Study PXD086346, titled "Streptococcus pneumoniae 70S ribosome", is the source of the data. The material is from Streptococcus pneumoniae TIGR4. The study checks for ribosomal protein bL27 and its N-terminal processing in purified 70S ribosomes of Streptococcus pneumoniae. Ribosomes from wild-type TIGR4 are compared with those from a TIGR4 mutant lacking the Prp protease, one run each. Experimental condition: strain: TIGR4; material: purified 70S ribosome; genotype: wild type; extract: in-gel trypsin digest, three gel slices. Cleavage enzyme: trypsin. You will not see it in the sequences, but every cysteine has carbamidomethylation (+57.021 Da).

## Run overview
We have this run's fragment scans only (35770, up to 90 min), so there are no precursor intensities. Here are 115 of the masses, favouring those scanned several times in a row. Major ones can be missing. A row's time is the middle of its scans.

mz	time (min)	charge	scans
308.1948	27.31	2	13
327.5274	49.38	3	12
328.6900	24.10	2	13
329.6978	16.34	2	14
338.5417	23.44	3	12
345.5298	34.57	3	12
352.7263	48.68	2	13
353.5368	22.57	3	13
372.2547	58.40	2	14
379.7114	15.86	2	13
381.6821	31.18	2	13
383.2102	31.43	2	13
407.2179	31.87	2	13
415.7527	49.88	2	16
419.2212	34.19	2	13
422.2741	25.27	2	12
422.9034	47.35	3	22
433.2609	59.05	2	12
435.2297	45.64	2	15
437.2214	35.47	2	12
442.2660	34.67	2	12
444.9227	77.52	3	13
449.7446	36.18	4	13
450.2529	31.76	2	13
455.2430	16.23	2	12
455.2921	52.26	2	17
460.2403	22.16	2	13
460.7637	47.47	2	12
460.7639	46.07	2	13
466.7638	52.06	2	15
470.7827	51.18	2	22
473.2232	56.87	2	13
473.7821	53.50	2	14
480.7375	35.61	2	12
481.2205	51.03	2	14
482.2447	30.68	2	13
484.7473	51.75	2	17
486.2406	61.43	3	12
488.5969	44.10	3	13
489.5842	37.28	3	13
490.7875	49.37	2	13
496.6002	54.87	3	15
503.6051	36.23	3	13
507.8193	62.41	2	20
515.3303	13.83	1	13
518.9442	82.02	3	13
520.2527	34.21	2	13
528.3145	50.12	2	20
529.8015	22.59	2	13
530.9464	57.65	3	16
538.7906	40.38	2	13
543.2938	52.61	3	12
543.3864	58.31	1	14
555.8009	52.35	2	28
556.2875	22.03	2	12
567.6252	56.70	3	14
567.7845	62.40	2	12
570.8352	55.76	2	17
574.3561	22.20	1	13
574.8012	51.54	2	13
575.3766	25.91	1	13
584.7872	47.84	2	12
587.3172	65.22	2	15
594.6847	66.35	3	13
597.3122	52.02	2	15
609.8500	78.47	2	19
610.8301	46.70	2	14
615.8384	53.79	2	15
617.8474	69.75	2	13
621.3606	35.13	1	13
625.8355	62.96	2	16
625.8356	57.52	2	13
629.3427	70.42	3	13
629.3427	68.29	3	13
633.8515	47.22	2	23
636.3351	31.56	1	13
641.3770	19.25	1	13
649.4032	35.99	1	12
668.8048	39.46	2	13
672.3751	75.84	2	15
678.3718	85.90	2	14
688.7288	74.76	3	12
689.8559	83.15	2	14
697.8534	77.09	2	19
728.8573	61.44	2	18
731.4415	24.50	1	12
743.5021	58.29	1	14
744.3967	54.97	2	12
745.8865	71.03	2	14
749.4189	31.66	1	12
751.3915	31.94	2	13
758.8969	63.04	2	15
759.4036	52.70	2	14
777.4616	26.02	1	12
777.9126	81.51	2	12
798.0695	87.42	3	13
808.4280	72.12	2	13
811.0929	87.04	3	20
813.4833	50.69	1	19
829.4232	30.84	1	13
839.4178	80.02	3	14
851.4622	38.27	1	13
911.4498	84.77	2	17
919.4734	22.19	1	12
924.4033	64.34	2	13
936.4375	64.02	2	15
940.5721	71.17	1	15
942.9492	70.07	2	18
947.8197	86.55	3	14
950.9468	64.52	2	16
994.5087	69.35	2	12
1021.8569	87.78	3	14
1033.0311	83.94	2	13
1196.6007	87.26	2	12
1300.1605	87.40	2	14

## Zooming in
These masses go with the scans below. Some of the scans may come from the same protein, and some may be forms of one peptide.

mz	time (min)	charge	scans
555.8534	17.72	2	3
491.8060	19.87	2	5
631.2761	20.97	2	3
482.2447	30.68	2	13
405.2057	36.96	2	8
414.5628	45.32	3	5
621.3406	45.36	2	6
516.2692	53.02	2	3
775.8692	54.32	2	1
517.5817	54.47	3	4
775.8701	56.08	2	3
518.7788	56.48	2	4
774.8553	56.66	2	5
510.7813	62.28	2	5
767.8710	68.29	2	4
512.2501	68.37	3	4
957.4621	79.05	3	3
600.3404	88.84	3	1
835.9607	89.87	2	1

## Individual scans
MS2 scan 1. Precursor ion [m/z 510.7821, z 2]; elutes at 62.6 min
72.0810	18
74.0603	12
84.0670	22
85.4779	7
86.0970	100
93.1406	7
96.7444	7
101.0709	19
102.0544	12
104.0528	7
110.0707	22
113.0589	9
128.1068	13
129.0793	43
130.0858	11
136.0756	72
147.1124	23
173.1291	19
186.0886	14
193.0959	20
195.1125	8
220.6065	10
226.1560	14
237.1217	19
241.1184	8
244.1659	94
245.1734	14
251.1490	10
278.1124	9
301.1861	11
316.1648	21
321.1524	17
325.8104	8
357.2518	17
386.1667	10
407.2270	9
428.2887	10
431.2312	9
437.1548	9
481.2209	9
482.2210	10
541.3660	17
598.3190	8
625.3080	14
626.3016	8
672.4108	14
Candidate: AGGYMIALPK (0.99)
Protein: ATP-dependent zinc metalloprotease FtsH (ftsH, O69076)
Fragment assignments:
72.0810	18	n/a
74.0603	12	n/a
84.0670	22	n/a
85.4779	7	n/a
86.0970	100	imm. L/I
93.1406	7	n/a
96.7444	7	n/a
101.0709	19	a2
102.0544	12	n/a
104.0528	7	imm. M
110.0707	22	n/a
113.0589	9	n/a
128.1068	13	n/a
129.0793	43	n/a
130.0858	11	y1-NH3
136.0756	72	imm. Y
147.1124	23	y1
173.1291	19	n/a
186.0886	14	b3
193.0959	20	n/a
195.1125	8	n/a
220.6065	10	n/a
226.1560	14	y2-H2O
237.1217	19	n/a
241.1184	8	n/a
244.1659	94	y2
245.1734	14	n/a
251.1490	10	n/a
278.1124	9	int. GGY
301.1861	11	n/a
316.1648	21	n/a
321.1524	17	n/a
325.8104	8	n/a
357.2518	17	y3
386.1667	10	n/a
407.2270	9	n/a
428.2887	10	y4
431.2312	9	n/a
437.1548	9	n/a
481.2209	9	n/a
482.2210	10	n/a
541.3660	17	y5
598.3190	8	n/a
625.3080	14	n/a
626.3016	8	n/a
672.4108	14	y6

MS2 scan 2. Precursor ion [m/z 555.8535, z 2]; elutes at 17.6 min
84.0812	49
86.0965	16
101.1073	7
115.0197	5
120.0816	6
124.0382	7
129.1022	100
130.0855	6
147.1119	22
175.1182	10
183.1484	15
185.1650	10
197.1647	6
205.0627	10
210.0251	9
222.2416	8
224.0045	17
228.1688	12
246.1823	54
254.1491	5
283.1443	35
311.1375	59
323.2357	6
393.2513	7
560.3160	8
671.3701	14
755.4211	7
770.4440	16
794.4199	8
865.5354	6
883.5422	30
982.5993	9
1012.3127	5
Candidate: KVLVGRPDVK (0.99)
Protein: ATP-dependent zinc metalloprotease FtsH (ftsH, O69076)
Fragment assignments:
84.0812	49	imm. K-NH3
86.0965	16	imm. L/I
101.1073	7	a1
115.0197	5	n/a
120.0816	6	n/a
124.0382	7	n/a
129.1022	100	y1-H2O
130.0855	6	y1-NH3
147.1119	22	y1
175.1182	10	n/a
183.1484	15	n/a
185.1650	10	n/a
197.1647	6	n/a
205.0627	10	n/a
210.0251	9	n/a
222.2416	8	n/a
224.0045	17	n/a
228.1688	12	b2
246.1823	54	y2
254.1491	5	n/a
283.1443	35	n/a
311.1375	59	n/a
323.2357	6	n/a
393.2513	7	n/a
560.3160	8	n/a
671.3701	14	y6
755.4211	7	n/a
770.4440	16	y7
794.4199	8	n/a
865.5354	6	b8
883.5422	30	y8
982.5993	9	y9
1012.3127	5	n/a

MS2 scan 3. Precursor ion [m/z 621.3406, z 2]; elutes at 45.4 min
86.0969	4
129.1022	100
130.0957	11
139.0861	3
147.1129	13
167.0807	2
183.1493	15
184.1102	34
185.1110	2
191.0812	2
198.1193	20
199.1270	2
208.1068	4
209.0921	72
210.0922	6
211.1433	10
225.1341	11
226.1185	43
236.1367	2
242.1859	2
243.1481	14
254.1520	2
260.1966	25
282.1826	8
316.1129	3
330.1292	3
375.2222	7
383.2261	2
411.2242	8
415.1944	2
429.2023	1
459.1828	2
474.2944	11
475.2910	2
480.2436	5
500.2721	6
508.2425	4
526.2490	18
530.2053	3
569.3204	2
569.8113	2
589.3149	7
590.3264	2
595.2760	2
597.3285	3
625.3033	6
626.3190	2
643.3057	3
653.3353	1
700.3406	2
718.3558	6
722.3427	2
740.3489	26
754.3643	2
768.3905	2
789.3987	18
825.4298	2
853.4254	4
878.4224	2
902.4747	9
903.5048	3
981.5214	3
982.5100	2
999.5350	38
Candidate: NKPLAEDVDLK (0.99)
Protein: ATP-dependent zinc metalloprotease FtsH (ftsH, O69076)
Fragment assignments:
86.0969	4	imm. L/I
129.1022	100	y1-H2O
130.0957	11	n/a
139.0861	3	n/a
147.1129	13	y1
167.0807	2	n/a
183.1493	15	n/a
184.1102	34	n/a
185.1110	2	n/a
191.0812	2	n/a
198.1193	20	n/a
199.1270	2	n/a
208.1068	4	n/a
209.0921	72	n/a
210.0922	6	n/a
211.1433	10	n/a
225.1341	11	b2-H2O
226.1185	43	b2-NH3
236.1367	2	n/a
242.1859	2	y2-H2O
243.1481	14	b2
254.1520	2	b5-NH3++
260.1966	25	y2
282.1826	8	int. PLA
316.1129	3	int. AED
330.1292	3	int. DVD
375.2222	7	y3
383.2261	2	n/a
411.2242	8	int. PLAE
415.1944	2	n/a
429.2023	1	n/a
459.1828	2	n/a
474.2944	11	y4
475.2910	2	n/a
480.2436	5	n/a
500.2721	6	y9++
508.2425	4	n/a
526.2490	18	int. PLAED
530.2053	3	n/a
569.3204	2	n/a
569.8113	2	n/a
589.3149	7	y5
590.3264	2	n/a
595.2760	2	n/a
597.3285	3	n/a
625.3033	6	n/a
626.3190	2	n/a
643.3057	3	n/a
653.3353	1	n/a
700.3406	2	y6-H2O
718.3558	6	y6
722.3427	2	n/a
740.3489	26	n/a
754.3643	2	n/a
768.3905	2	b7
789.3987	18	y7
825.4298	2	n/a
853.4254	4	n/a
878.4224	2	n/a
902.4747	9	y8
903.5048	3	n/a
981.5214	3	y9-H2O
982.5100	2	y9-NH3
999.5350	38	y9

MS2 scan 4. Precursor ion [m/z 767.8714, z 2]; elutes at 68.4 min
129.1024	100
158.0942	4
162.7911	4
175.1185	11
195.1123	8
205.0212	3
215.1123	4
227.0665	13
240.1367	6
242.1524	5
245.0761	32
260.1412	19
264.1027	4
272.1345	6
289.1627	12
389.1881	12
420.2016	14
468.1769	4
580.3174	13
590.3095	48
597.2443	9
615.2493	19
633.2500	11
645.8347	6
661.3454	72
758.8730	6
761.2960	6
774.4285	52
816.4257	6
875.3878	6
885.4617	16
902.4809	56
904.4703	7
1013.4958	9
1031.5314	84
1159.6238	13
Candidate: EDMKEQLAGLMGGR (0.99)
Protein: ATP-dependent zinc metalloprotease FtsH (ftsH, O69076)
Fragment assignments:
129.1024	100	n/a
158.0942	4	y1-NH3
162.7911	4	n/a
175.1185	11	y1
195.1123	8	n/a
205.0212	3	n/a
215.1123	4	y2-NH3
227.0665	13	b2-H2O
240.1367	6	n/a
242.1524	5	n/a
245.0761	32	b2
260.1412	19	int. MK
264.1027	4	n/a
272.1345	6	y3-NH3
289.1627	12	y3
389.1881	12	int. MKE
420.2016	14	y4
468.1769	4	n/a
580.3174	13	y11++
590.3095	48	y6
597.2443	9	n/a
615.2493	19	b5-H2O
633.2500	11	b5
645.8347	6	y12++
661.3454	72	y7
758.8730	6	prec-H2O++
761.2960	6	n/a
774.4285	52	y8
816.4257	6	n/a
875.3878	6	n/a
885.4617	16	y9-NH3
902.4809	56	y9
904.4703	7	n/a
1013.4958	9	n/a
1031.5314	84	y10
1159.6238	13	y11

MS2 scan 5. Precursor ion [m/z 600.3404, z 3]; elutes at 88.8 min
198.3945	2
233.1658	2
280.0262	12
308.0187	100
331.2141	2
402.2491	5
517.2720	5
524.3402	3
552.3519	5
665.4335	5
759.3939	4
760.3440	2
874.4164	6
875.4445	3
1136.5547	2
Candidate: KAAPAIIFIDEIDAVGR (0.90)
Protein: ATP-dependent zinc metalloprotease FtsH (ftsH, O69076)
Fragment assignments:
198.3945	2	n/a
233.1658	2	n/a
280.0262	12	n/a
308.0187	100	n/a
331.2141	2	y3
402.2491	5	y4
517.2720	5	y5
524.3402	3	n/a
552.3519	5	b6
665.4335	5	b7
759.3939	4	y7
760.3440	2	n/a
874.4164	6	y8
875.4445	3	n/a
1136.5547	2	n/a

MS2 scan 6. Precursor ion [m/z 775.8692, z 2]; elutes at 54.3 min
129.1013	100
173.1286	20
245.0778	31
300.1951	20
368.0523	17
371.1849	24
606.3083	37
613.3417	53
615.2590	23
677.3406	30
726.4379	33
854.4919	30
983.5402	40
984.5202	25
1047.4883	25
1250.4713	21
Against scan 4, the neutral mass is about 16.00 Da heavier. Shared peaks include that scan's b2. Shifted by that mass: scan 4's y6 to 606.31, y7 to 677.34.
Candidate: EDMKEQLAGLM[Oxidation]GGR (0.60)
Protein: ATP-dependent zinc metalloprotease FtsH (ftsH, O69076), if the peptide is right
Fragment assignments:
129.1013	100	n/a
173.1286	20	n/a
245.0778	31	b2
300.1951	20	n/a
368.0523	17	n/a
371.1849	24	n/a
606.3083	37	y6
613.3417	53	y7-CH4SO
615.2590	23	n/a
677.3406	30	y7
726.4379	33	n/a
854.4919	30	n/a
983.5402	40	n/a
984.5202	25	n/a
1047.4883	25	n/a
1250.4713	21	n/a

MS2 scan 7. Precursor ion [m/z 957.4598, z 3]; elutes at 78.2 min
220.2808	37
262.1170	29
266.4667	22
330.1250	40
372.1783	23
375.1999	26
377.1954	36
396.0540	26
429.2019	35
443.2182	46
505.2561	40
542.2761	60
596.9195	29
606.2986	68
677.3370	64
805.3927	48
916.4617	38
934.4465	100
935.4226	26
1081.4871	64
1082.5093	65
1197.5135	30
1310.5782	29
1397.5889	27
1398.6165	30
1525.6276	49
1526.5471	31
Candidate: VAEEIIFNVQTTGASNDFEQATQMAR (0.90)
Protein: ATP-dependent zinc metalloprotease FtsH (ftsH, O69076)
Fragment assignments:
220.2808	37	n/a
262.1170	29	int. FN
266.4667	22	n/a
330.1250	40	n/a
372.1783	23	n/a
375.1999	26	int. IFN
377.1954	36	y3
396.0540	26	n/a
429.2019	35	b4
443.2182	46	n/a
505.2561	40	y4
542.2761	60	b5
596.9195	29	n/a
606.2986	68	y5
677.3370	64	y6
805.3927	48	y7
916.4617	38	b8
934.4465	100	y8
935.4226	26	n/a
1081.4871	64	n/a
1082.5093	65	n/a
1197.5135	30	n/a
1310.5782	29	y11
1397.5889	27	y12
1398.6165	30	n/a
1525.6276	49	n/a
1526.5471	31	n/a

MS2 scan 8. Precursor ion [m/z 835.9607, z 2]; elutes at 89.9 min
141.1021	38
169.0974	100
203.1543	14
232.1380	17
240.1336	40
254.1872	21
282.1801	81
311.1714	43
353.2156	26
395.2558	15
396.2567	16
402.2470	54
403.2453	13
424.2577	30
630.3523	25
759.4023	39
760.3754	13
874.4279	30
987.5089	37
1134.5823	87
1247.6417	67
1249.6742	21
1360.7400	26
Against scan 5, this peptide measures about 128.09 Da lighter. Shared peaks include scan 5's y4, y7 and y8. Shifted by that mass: scan 5's b6 to 424.26 (b5 here).
Candidate: AAPAIIFIDEIDAVGR (0.98)
Protein: ATP-dependent zinc metalloprotease FtsH (ftsH, O69076)
Fragment assignments:
141.1021	38	int. AP-CO
169.0974	100	int. AP
203.1543	14	n/a
232.1380	17	y2
240.1336	40	b3
254.1872	21	n/a
282.1801	81	int. PAI
311.1714	43	b4
353.2156	26	int. APAI
395.2558	15	n/a
396.2567	16	n/a
402.2470	54	y4
403.2453	13	n/a
424.2577	30	b5
630.3523	25	y6
759.4023	39	y7
760.3754	13	n/a
874.4279	30	y8
987.5089	37	y9
1134.5823	87	y10
1247.6417	67	y11
1249.6742	21	n/a
1360.7400	26	y12

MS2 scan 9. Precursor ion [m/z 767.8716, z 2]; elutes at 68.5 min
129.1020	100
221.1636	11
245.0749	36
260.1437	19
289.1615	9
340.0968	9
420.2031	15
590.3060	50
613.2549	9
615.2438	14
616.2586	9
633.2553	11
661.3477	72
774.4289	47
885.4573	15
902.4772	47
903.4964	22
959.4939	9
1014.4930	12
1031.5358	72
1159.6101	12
Same precursor as scan 4 and at about the same time. Recurring here: scan 4's y3, y4, y6, y7, y8, y9, y10 and y11.
Candidate: EDMKEQLAGLMGGR (0.99)
Protein: ATP-dependent zinc metalloprotease FtsH (ftsH, O69076)
Fragment assignments:
129.1020	100	n/a
221.1636	11	n/a
245.0749	36	b2
260.1437	19	int. MK
289.1615	9	y3
340.0968	9	n/a
420.2031	15	y4
590.3060	50	y6
613.2549	9	n/a
615.2438	14	b5-H2O
616.2586	9	n/a
633.2553	11	b5
661.3477	72	y7
774.4289	47	y8
885.4573	15	y9-NH3
902.4772	47	y9
903.4964	22	n/a
959.4939	9	n/a
1014.4930	12	y10-NH3
1031.5358	72	y10
1159.6101	12	y11

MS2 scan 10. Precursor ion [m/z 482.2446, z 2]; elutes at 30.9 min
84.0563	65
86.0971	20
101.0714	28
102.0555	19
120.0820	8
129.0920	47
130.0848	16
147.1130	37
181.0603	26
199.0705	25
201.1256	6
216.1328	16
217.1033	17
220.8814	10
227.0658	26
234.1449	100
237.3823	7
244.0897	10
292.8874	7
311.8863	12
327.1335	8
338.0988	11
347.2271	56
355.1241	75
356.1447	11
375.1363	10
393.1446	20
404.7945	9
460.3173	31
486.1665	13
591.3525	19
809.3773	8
Candidate: EDQMLLSK (0.99)
Protein: ATP-dependent zinc metalloprotease FtsH (ftsH, O69076)
Fragment assignments:
84.0563	65	n/a
86.0971	20	imm. L/I
101.0714	28	imm. Q
102.0555	19	a1
120.0820	8	n/a
129.0920	47	n/a
130.0848	16	y1-NH3
147.1130	37	y1
181.0603	26	n/a
199.0705	25	n/a
201.1256	6	int. LS
216.1328	16	y2-H2O
217.1033	17	n/a
220.8814	10	n/a
227.0658	26	b2-H2O
234.1449	100	y2
237.3823	7	n/a
244.0897	10	n/a
292.8874	7	n/a
311.8863	12	n/a
327.1335	8	n/a
338.0988	11	n/a
347.2271	56	y3
355.1241	75	b3-H2O
356.1447	11	n/a
375.1363	10	int. DQM
393.1446	20	n/a
404.7945	9	n/a
460.3173	31	y4
486.1665	13	b4-H2O
591.3525	19	y5
809.3773	8	n/a

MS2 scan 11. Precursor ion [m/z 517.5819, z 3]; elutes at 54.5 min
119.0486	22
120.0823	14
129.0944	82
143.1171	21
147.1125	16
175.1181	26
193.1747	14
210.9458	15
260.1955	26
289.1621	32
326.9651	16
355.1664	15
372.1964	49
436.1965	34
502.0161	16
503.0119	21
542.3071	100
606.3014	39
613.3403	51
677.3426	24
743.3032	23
Against scan 9, the neutral mass is about 16.00 Da heavier. Shared peaks include scan 9's y3. Moved by the same mass: scan 9's y4 to 436.20, y6 to 606.30, y7 to 677.34.
Candidate: EDMKEQLAGLM[Oxidation]GGR (0.90)
Protein: ATP-dependent zinc metalloprotease FtsH (ftsH, O69076)
Fragment assignments:
119.0486	22	n/a
120.0823	14	n/a
129.0944	82	n/a
143.1171	21	n/a
147.1125	16	n/a
175.1181	26	y1
193.1747	14	n/a
210.9458	15	n/a
260.1955	26	n/a
289.1621	32	y3
326.9651	16	n/a
355.1664	15	n/a
372.1964	49	y4-CH4SO
436.1965	34	y4
502.0161	16	n/a
503.0119	21	n/a
542.3071	100	y6-CH4SO
606.3014	39	y6
613.3403	51	y7-CH4SO
677.3426	24	y7
743.3032	23	b6-H2O

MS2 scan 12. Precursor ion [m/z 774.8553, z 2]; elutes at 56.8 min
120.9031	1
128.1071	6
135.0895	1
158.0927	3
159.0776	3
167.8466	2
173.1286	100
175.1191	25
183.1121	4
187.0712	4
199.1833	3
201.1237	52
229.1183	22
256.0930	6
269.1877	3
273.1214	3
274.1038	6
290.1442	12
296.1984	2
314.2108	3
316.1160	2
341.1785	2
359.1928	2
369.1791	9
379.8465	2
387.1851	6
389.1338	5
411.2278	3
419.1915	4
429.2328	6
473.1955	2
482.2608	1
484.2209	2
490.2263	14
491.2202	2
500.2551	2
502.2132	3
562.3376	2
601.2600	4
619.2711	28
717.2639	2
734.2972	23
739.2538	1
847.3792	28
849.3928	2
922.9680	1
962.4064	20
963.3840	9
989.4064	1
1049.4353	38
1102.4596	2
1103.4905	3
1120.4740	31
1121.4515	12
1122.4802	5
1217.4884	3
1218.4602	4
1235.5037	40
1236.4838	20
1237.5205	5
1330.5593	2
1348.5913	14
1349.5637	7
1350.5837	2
Candidate: SIIDASDIDEAEDR (0.99)
Protein: ATP-dependent zinc metalloprotease FtsH (ftsH, O69076)
Fragment assignments:
120.9031	1	n/a
128.1071	6	n/a
135.0895	1	n/a
158.0927	3	y1-NH3
159.0776	3	int. AS
167.8466	2	n/a
173.1286	100	a2
175.1191	25	y1
183.1121	4	b2-H2O
187.0712	4	int. DA
199.1833	3	n/a
201.1237	52	b2
229.1183	22	int. ID
256.0930	6	int. DAS-H2O
269.1877	3	n/a
273.1214	3	y2-NH3
274.1038	6	int. DAS
290.1442	12	y2
296.1984	2	b3-H2O
314.2108	3	b3
316.1160	2	int. DEA
341.1785	2	n/a
359.1928	2	n/a
369.1791	9	n/a
379.8465	2	n/a
387.1851	6	int. IDAS
389.1338	5	int. DASD
411.2278	3	b4-H2O
419.1915	4	y3
429.2328	6	b4
473.1955	2	y4-NH3
482.2608	1	b5-H2O
484.2209	2	n/a
490.2263	14	y4
491.2202	2	n/a
500.2551	2	n/a
502.2132	3	n/a
562.3376	2	n/a
601.2600	4	y5-H2O
619.2711	28	y5
717.2639	2	y6-NH3
734.2972	23	y6
739.2538	1	n/a
847.3792	28	y7
849.3928	2	n/a
922.9680	1	n/a
962.4064	20	y8
963.3840	9	n/a
989.4064	1	n/a
1049.4353	38	y9
1102.4596	2	y10-H2O
1103.4905	3	n/a
1120.4740	31	y10
1121.4515	12	n/a
1122.4802	5	n/a
1217.4884	3	y11-H2O
1218.4602	4	y11-NH3
1235.5037	40	y11
1236.4838	20	n/a
1237.5205	5	n/a
1330.5593	2	y12-H2O
1348.5913	14	y12
1349.5637	7	n/a
1350.5837	2	n/a

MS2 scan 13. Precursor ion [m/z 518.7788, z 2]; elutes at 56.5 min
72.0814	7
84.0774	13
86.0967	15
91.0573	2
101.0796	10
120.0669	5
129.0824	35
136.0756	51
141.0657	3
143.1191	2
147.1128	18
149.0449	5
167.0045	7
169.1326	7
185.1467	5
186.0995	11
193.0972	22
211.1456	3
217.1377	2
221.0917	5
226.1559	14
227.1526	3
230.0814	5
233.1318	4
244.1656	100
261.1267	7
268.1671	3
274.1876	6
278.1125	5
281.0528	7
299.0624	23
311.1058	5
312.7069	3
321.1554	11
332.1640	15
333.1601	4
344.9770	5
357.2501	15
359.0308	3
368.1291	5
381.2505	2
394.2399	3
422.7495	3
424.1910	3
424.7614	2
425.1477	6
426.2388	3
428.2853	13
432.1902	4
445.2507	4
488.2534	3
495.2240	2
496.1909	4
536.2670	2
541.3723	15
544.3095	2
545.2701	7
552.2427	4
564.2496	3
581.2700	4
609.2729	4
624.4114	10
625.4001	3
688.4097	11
Against scan 1, the neutral mass is about 15.99 Da heavier. Shared peaks include that scan's y1, y2, y3, y4 and y5. Shifted by that mass: scan 1's y6 to 688.41.
Candidate: AGGYM[Oxidation]IALPK (0.99)
Protein: ATP-dependent zinc metalloprotease FtsH (ftsH, O69076)
Fragment assignments:
72.0814	7	n/a
84.0774	13	n/a
86.0967	15	imm. L/I
91.0573	2	n/a
101.0796	10	n/a
120.0669	5	n/a
129.0824	35	n/a
136.0756	51	imm. Y
141.0657	3	n/a
143.1191	2	n/a
147.1128	18	y1
149.0449	5	n/a
167.0045	7	n/a
169.1326	7	n/a
185.1467	5	n/a
186.0995	11	n/a
193.0972	22	int. GY-CO
211.1456	3	int. LP
217.1377	2	n/a
221.0917	5	int. GY
226.1559	14	y2-H2O
227.1526	3	n/a
230.0814	5	n/a
233.1318	4	int. M[Oxidation]I-CO
244.1656	100	y2
261.1267	7	int. M[Oxidation]I
268.1671	3	n/a
274.1876	6	n/a
278.1125	5	int. GGY
281.0528	7	n/a
299.0624	23	n/a
311.1058	5	int. YM[Oxidation]
312.7069	3	n/a
321.1554	11	n/a
332.1640	15	int. M[Oxidation]IA
333.1601	4	n/a
344.9770	5	n/a
357.2501	15	y3
359.0308	3	n/a
368.1291	5	int. GYM[Oxidation]
381.2505	2	n/a
394.2399	3	y7-CH4SO++
422.7495	3	n/a
424.1910	3	int. YM[Oxidation]I
424.7614	2	n/a
425.1477	6	int. GGYM[Oxidation]
426.2388	3	y7++
428.2853	13	y4
432.1902	4	b5-CH4SO
445.2507	4	int. M[Oxidation]IAL
488.2534	3	n/a
495.2240	2	int. YM[Oxidation]IA
496.1909	4	b5
536.2670	2	n/a
541.3723	15	y5
544.3095	2	n/a
545.2701	7	b6-CH4SO
552.2427	4	n/a
564.2496	3	n/a
581.2700	4	n/a
609.2729	4	b6
624.4114	10	y6-CH4SO
625.4001	3	n/a
688.4097	11	y6

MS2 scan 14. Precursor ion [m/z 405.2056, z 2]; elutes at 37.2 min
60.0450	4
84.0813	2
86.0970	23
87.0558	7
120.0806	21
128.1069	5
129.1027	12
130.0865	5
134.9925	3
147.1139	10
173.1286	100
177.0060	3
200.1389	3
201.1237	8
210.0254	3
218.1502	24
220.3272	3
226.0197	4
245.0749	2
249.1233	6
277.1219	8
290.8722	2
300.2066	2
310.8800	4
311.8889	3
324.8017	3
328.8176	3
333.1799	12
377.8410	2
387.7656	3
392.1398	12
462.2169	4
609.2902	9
Candidate: SLFEDAK (0.99)
Protein: ATP-dependent zinc metalloprotease FtsH (ftsH, O69076)
Fragment assignments:
60.0450	4	a1
84.0813	2	imm. K-NH3
86.0970	23	imm. L/I
87.0558	7	n/a
120.0806	21	imm. F
128.1069	5	n/a
129.1027	12	y1-H2O
130.0865	5	y1-NH3
134.9925	3	n/a
147.1139	10	y1
173.1286	100	a2
177.0060	3	n/a
200.1389	3	y2-H2O
201.1237	8	b2
210.0254	3	n/a
218.1502	24	y2
220.3272	3	n/a
226.0197	4	n/a
245.0749	2	n/a
249.1233	6	n/a
277.1219	8	n/a
290.8722	2	n/a
300.2066	2	n/a
310.8800	4	n/a
311.8889	3	n/a
324.8017	3	n/a
328.8176	3	n/a
333.1799	12	y3
377.8410	2	n/a
387.7656	3	n/a
392.1398	12	n/a
462.2169	4	y4
609.2902	9	y5

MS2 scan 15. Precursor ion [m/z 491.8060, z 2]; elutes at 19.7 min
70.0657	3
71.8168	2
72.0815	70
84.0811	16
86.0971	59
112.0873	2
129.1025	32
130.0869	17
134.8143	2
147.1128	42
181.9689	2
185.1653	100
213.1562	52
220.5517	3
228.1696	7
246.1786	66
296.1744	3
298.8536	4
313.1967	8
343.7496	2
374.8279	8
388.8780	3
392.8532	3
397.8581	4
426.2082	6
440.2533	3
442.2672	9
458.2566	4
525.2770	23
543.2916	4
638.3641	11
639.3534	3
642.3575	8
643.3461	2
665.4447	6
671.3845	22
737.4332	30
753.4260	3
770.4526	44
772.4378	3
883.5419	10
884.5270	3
Compared with scan 2, the neutral mass is about 128.10 Da lighter. Recurring here: scan 2's y1, y2, y6, y7 and y8. Moved by the same mass: scan 2's b8 to 737.43 (b7 here).
Candidate: VLVGRPDVK (0.99)
Protein: ATP-dependent zinc metalloprotease FtsH (ftsH, O69076)
Fragment assignments:
70.0657	3	imm. P
71.8168	2	n/a
72.0815	70	imm. V
84.0811	16	imm. K-NH3
86.0971	59	imm. L/I
112.0873	2	imm. R-NH3
129.1025	32	y1-H2O
130.0869	17	y1-NH3
134.8143	2	n/a
147.1128	42	y1
181.9689	2	n/a
185.1653	100	a2
213.1562	52	b2
220.5517	3	n/a
228.1696	7	y2-H2O
246.1786	66	y2
296.1744	3	n/a
298.8536	4	n/a
313.1967	8	int. VGR
343.7496	2	n/a
374.8279	8	n/a
388.8780	3	n/a
392.8532	3	n/a
397.8581	4	n/a
426.2082	6	int. GRPD
440.2533	3	y4-H2O
442.2672	9	y8++
458.2566	4	y4
525.2770	23	n/a
543.2916	4	n/a
638.3641	11	n/a
639.3534	3	n/a
642.3575	8	n/a
643.3461	2	n/a
665.4447	6	n/a
671.3845	22	y6
737.4332	30	b7
753.4260	3	y7-NH3
770.4526	44	y7
772.4378	3	n/a
883.5419	10	y8
884.5270	3	n/a

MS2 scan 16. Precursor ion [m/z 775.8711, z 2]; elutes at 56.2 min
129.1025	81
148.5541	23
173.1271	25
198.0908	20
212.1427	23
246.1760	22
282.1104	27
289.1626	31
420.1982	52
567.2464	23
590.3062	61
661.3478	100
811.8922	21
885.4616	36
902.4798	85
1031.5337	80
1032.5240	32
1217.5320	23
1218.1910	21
Compared with scan 9, the neutral mass is about 16.00 Da heavier. Recurring here: that scan's y3, y4, y6, y7, y9 and y10.
Candidate: EDM[Oxidation]KEQLAGLMGGR (0.90)
Protein: ATP-dependent zinc metalloprotease FtsH (ftsH, O69076)
Fragment assignments:
129.1025	81	n/a
148.5541	23	n/a
173.1271	25	n/a
198.0908	20	n/a
212.1427	23	n/a
246.1760	22	n/a
282.1104	27	n/a
289.1626	31	y3
420.1982	52	y4
567.2464	23	n/a
590.3062	61	y6
661.3478	100	y7
811.8922	21	n/a
885.4616	36	y9-NH3
902.4798	85	y9
1031.5337	80	y10
1032.5240	32	n/a
1217.5320	23	n/a
1218.1910	21	n/a

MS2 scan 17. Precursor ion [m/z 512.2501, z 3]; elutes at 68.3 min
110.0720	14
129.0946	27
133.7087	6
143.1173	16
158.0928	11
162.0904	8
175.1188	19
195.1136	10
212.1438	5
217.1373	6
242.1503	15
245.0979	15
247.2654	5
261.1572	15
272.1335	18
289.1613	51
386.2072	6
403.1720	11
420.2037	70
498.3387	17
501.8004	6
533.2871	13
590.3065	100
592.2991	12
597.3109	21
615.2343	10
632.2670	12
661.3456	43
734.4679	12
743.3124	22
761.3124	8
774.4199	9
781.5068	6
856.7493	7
Same neutral mass as scan 9, in a different charge state and at about the same time. Shared peaks include that scan's y3, y4, y6, y7 and y8.
Candidate: EDMKEQLAGLMGGR (0.99)
Protein: ATP-dependent zinc metalloprotease FtsH (ftsH, O69076)
Fragment assignments:
110.0720	14	n/a
129.0946	27	n/a
133.7087	6	n/a
143.1173	16	n/a
158.0928	11	y1-NH3
162.0904	8	n/a
175.1188	19	y1
195.1136	10	n/a
212.1438	5	n/a
217.1373	6	n/a
242.1503	15	int. QL
245.0979	15	n/a
247.2654	5	n/a
261.1572	15	n/a
272.1335	18	y3-NH3
289.1613	51	y3
386.2072	6	n/a
403.1720	11	y4-NH3
420.2037	70	y4
498.3387	17	n/a
501.8004	6	n/a
533.2871	13	y5
590.3065	100	y6
592.2991	12	n/a
597.3109	21	n/a
615.2343	10	n/a
632.2670	12	n/a
661.3456	43	y7
734.4679	12	n/a
743.3124	22	n/a
761.3124	8	b6
774.4199	9	y8
781.5068	6	n/a
856.7493	7	n/a

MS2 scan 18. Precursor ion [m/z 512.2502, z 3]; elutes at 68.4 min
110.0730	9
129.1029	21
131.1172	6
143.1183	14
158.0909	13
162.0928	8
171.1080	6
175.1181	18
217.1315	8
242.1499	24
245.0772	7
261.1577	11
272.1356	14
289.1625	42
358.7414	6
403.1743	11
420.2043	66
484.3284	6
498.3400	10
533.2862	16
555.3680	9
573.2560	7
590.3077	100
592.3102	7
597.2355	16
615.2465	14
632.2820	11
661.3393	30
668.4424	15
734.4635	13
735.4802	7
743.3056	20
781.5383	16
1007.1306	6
The same neutral mass as scan 9, in a different charge state and at about the same time. The peaks in common include scan 9's b2, y3, y4, y6 and y7.
Candidate: EDMKEQLAGLMGGR (0.99)
Protein: ATP-dependent zinc metalloprotease FtsH (ftsH, O69076)
Fragment assignments:
110.0730	9	n/a
129.1029	21	n/a
131.1172	6	n/a
143.1183	14	n/a
158.0909	13	y1-NH3
162.0928	8	n/a
171.1080	6	n/a
175.1181	18	y1
217.1315	8	n/a
242.1499	24	int. QL
245.0772	7	b2
261.1577	11	n/a
272.1356	14	y3-NH3
289.1625	42	y3
358.7414	6	n/a
403.1743	11	y4-NH3
420.2043	66	y4
484.3284	6	n/a
498.3400	10	n/a
533.2862	16	y5
555.3680	9	n/a
573.2560	7	n/a
590.3077	100	y6
592.3102	7	n/a
597.2355	16	n/a
615.2465	14	b5-H2O
632.2820	11	n/a
661.3393	30	y7
668.4424	15	n/a
734.4635	13	n/a
735.4802	7	n/a
743.3056	20	b6-H2O
781.5383	16	n/a
1007.1306	6	n/a

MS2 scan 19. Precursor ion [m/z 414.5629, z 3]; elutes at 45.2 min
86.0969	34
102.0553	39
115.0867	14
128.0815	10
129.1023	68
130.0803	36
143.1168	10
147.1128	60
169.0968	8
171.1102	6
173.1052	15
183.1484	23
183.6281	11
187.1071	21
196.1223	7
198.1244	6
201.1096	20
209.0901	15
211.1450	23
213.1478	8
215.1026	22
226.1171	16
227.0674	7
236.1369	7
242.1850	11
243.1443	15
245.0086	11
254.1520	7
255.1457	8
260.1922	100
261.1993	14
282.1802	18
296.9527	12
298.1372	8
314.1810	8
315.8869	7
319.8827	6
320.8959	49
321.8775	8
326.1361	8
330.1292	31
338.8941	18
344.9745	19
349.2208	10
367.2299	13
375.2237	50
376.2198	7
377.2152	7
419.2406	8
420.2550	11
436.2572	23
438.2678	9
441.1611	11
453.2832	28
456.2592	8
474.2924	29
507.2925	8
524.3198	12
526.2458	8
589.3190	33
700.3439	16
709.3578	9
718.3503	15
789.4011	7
Same neutral mass as scan 3, at another charge and at about the same time. The peaks in common include scan 3's b2, y1, y2, y3, y4, y5 and y7.
Candidate: NKPLAEDVDLK (0.99)
Protein: ATP-dependent zinc metalloprotease FtsH (ftsH, O69076)
Fragment assignments:
86.0969	34	imm. L/I
102.0553	39	imm. E
115.0867	14	n/a
128.0815	10	n/a
129.1023	68	y1-H2O
130.0803	36	n/a
143.1168	10	n/a
147.1128	60	y1
169.0968	8	n/a
171.1102	6	n/a
173.1052	15	n/a
183.1484	23	n/a
183.6281	11	n/a
187.1071	21	n/a
196.1223	7	n/a
198.1244	6	n/a
201.1096	20	n/a
209.0901	15	n/a
211.1450	23	n/a
213.1478	8	n/a
215.1026	22	n/a
226.1171	16	b2-NH3
227.0674	7	n/a
236.1369	7	n/a
242.1850	11	y2-H2O
243.1443	15	b2
245.0086	11	n/a
254.1520	7	b5-NH3++
255.1457	8	n/a
260.1922	100	y2
261.1993	14	n/a
282.1802	18	int. PLA
296.9527	12	n/a
298.1372	8	n/a
314.1810	8	n/a
315.8869	7	n/a
319.8827	6	n/a
320.8959	49	n/a
321.8775	8	n/a
326.1361	8	n/a
330.1292	31	int. DVD
338.8941	18	n/a
344.9745	19	n/a
349.2208	10	n/a
367.2299	13	n/a
375.2237	50	y3
376.2198	7	n/a
377.2152	7	n/a
419.2406	8	n/a
420.2550	11	n/a
436.2572	23	b4-NH3
438.2678	9	n/a
441.1611	11	n/a
453.2832	28	b4
456.2592	8	n/a
474.2924	29	y4
507.2925	8	b5-NH3
524.3198	12	b5
526.2458	8	n/a
589.3190	33	y5
700.3439	16	y6-H2O
709.3578	9	n/a
718.3503	15	n/a
789.4011	7	y7

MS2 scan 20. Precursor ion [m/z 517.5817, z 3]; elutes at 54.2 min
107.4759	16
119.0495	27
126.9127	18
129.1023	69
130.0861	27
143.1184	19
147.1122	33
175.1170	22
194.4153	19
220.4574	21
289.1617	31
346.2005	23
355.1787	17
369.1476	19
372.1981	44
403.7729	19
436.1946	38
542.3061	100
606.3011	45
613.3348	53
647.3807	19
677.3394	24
The same precursor as scan 11 and at about the same time. Shared peaks include that scan's y1, y3, y4, y6 and y7.
Candidate: EDMKEQLAGLM[Oxidation]GGR (0.90)
Protein: ATP-dependent zinc metalloprotease FtsH (ftsH, O69076)
Fragment assignments:
107.4759	16	n/a
119.0495	27	n/a
126.9127	18	n/a
129.1023	69	n/a
130.0861	27	n/a
143.1184	19	n/a
147.1122	33	n/a
175.1170	22	y1
194.4153	19	n/a
220.4574	21	n/a
289.1617	31	y3
346.2005	23	n/a
355.1787	17	n/a
369.1476	19	n/a
372.1981	44	y4-CH4SO
403.7729	19	n/a
436.1946	38	y4
542.3061	100	y6-CH4SO
606.3011	45	y6
613.3348	53	n/a
647.3807	19	n/a
677.3394	24	y7

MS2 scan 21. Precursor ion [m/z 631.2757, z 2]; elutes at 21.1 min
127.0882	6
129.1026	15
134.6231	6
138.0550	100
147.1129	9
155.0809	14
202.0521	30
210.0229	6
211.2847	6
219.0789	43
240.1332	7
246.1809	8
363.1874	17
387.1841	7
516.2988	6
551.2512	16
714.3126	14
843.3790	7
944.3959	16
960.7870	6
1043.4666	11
Candidate: AM[Oxidation]VTEYGMSEK (0.99)
Protein: ATP-dependent zinc metalloprotease FtsH (ftsH, O69076)
Fragment assignments:
127.0882	6	n/a
129.1026	15	y1-H2O
134.6231	6	n/a
138.0550	100	n/a
147.1129	9	y1
155.0809	14	b2-CH4SO
202.0521	30	n/a
210.0229	6	n/a
211.2847	6	n/a
219.0789	43	b2
240.1332	7	n/a
246.1809	8	n/a
363.1874	17	y3
387.1841	7	n/a
516.2988	6	n/a
551.2512	16	y5
714.3126	14	y6
843.3790	7	n/a
944.3959	16	y8
960.7870	6	n/a
1043.4666	11	y9

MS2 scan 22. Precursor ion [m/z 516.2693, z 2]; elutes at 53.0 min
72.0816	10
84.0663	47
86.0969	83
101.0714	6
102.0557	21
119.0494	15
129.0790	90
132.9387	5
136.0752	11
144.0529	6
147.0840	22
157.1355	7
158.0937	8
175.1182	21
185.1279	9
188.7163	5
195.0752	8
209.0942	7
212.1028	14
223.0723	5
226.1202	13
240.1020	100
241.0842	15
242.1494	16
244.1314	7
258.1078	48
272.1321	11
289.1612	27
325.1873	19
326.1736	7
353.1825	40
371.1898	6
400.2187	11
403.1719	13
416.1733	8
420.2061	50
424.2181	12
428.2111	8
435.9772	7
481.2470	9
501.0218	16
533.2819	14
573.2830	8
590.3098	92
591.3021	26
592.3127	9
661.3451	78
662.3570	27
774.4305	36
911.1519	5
Relative to scan 4, the neutral mass is about 503.20 Da lighter. The peaks in common include that scan's y1, y3, y4, y6, y7 and y8.
Candidate: EQLAGLMGGR (0.99)
Protein: ATP-dependent zinc metalloprotease FtsH (ftsH, O69076)
Fragment assignments:
72.0816	10	n/a
84.0663	47	n/a
86.0969	83	imm. L/I
101.0714	6	imm. Q
102.0557	21	a1
119.0494	15	n/a
129.0790	90	n/a
132.9387	5	n/a
136.0752	11	n/a
144.0529	6	n/a
147.0840	22	n/a
157.1355	7	n/a
158.0937	8	y1-NH3
175.1182	21	y1
185.1279	9	int. LA
188.7163	5	n/a
195.0752	8	n/a
209.0942	7	n/a
212.1028	14	n/a
223.0723	5	n/a
226.1202	13	n/a
240.1020	100	b2-H2O
241.0842	15	b2-NH3
242.1494	16	int. QL
244.1314	7	n/a
258.1078	48	b2
272.1321	11	y3-NH3
289.1612	27	y3
325.1873	19	n/a
326.1736	7	n/a
353.1825	40	b3-H2O
371.1898	6	b3
400.2187	11	n/a
403.1719	13	y4-NH3
416.1733	8	n/a
420.2061	50	y4
424.2181	12	b4-H2O
428.2111	8	n/a
435.9772	7	n/a
481.2470	9	b5-H2O
501.0218	16	n/a
533.2819	14	y5
573.2830	8	y6-NH3
590.3098	92	y6
591.3021	26	n/a
592.3127	9	n/a
661.3451	78	y7
662.3570	27	n/a
774.4305	36	y8
911.1519	5	n/a

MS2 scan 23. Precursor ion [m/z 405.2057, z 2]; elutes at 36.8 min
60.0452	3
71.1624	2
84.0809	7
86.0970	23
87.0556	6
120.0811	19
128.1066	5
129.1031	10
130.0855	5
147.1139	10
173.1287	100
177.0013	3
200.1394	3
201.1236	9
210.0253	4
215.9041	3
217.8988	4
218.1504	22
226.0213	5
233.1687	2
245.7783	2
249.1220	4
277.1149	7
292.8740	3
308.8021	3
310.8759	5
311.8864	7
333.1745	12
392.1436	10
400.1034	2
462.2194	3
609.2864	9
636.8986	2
The same precursor as scan 14 and at about the same time. Recurring here: that scan's b2, y1, y2, y3, y4 and y5.
Candidate: SLFEDAK (0.99)
Protein: ATP-dependent zinc metalloprotease FtsH (ftsH, O69076)
Fragment assignments:
60.0452	3	a1
71.1624	2	n/a
84.0809	7	imm. K-NH3
86.0970	23	imm. L/I
87.0556	6	n/a
120.0811	19	imm. F
128.1066	5	n/a
129.1031	10	y1-H2O
130.0855	5	y1-NH3
147.1139	10	y1
173.1287	100	a2
177.0013	3	n/a
200.1394	3	y2-H2O
201.1236	9	b2
210.0253	4	n/a
215.9041	3	n/a
217.8988	4	n/a
218.1504	22	y2
226.0213	5	n/a
233.1687	2	n/a
245.7783	2	n/a
249.1220	4	n/a
277.1149	7	n/a
292.8740	3	n/a
308.8021	3	n/a
310.8759	5	n/a
311.8864	7	n/a
333.1745	12	y3
392.1436	10	int. FED
400.1034	2	n/a
462.2194	3	y4
609.2864	9	y5
636.8986	2	n/a

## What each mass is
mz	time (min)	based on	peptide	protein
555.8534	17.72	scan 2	KVLVGRPDVK	ftsH
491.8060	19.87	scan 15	VLVGRPDVK	ftsH
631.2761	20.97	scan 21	AM[Oxidation]VTEYGMSEK	ftsH
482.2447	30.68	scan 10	EDQMLLSK	ftsH
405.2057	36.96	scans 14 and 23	SLFEDAK	ftsH
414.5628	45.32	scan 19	NKPLAEDVDLK	ftsH
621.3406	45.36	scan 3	NKPLAEDVDLK	ftsH
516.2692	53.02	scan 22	EQLAGLMGGR	ftsH
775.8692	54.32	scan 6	EDMKEQLAGLM[Oxidation]GGR (uncertain)	ftsH, if the peptide is right
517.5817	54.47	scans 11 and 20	EDMKEQLAGLM[Oxidation]GGR	ftsH
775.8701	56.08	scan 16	EDM[Oxidation]KEQLAGLMGGR	ftsH
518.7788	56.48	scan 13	AGGYM[Oxidation]IALPK	ftsH
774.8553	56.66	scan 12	SIIDASDIDEAEDR	ftsH
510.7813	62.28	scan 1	AGGYMIALPK	ftsH
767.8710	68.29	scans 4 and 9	EDMKEQLAGLMGGR	ftsH
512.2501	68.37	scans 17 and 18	EDMKEQLAGLMGGR	ftsH
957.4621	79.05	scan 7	VAEEIIFNVQTTGASNDFEQATQMAR	ftsH
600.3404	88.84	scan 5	KAAPAIIFIDEIDAVGR	ftsH
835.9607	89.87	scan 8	AAPAIIFIDEIDAVGR	ftsH

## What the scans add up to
- Scans 1, 2, 3, 4, 5, 7, 8, 9, 10, 11, 12, 13, 14, 15, 16, 17, 18, 19, 20, 21, 22 and 23: 13 peptides of ATP-dependent zinc metalloprotease FtsH (ftsH, O69076). These scans cover residues 270-293, 351-360, 372-382, 413-426 and 477-545 of its 652 residues. Scan 6 may belong here too.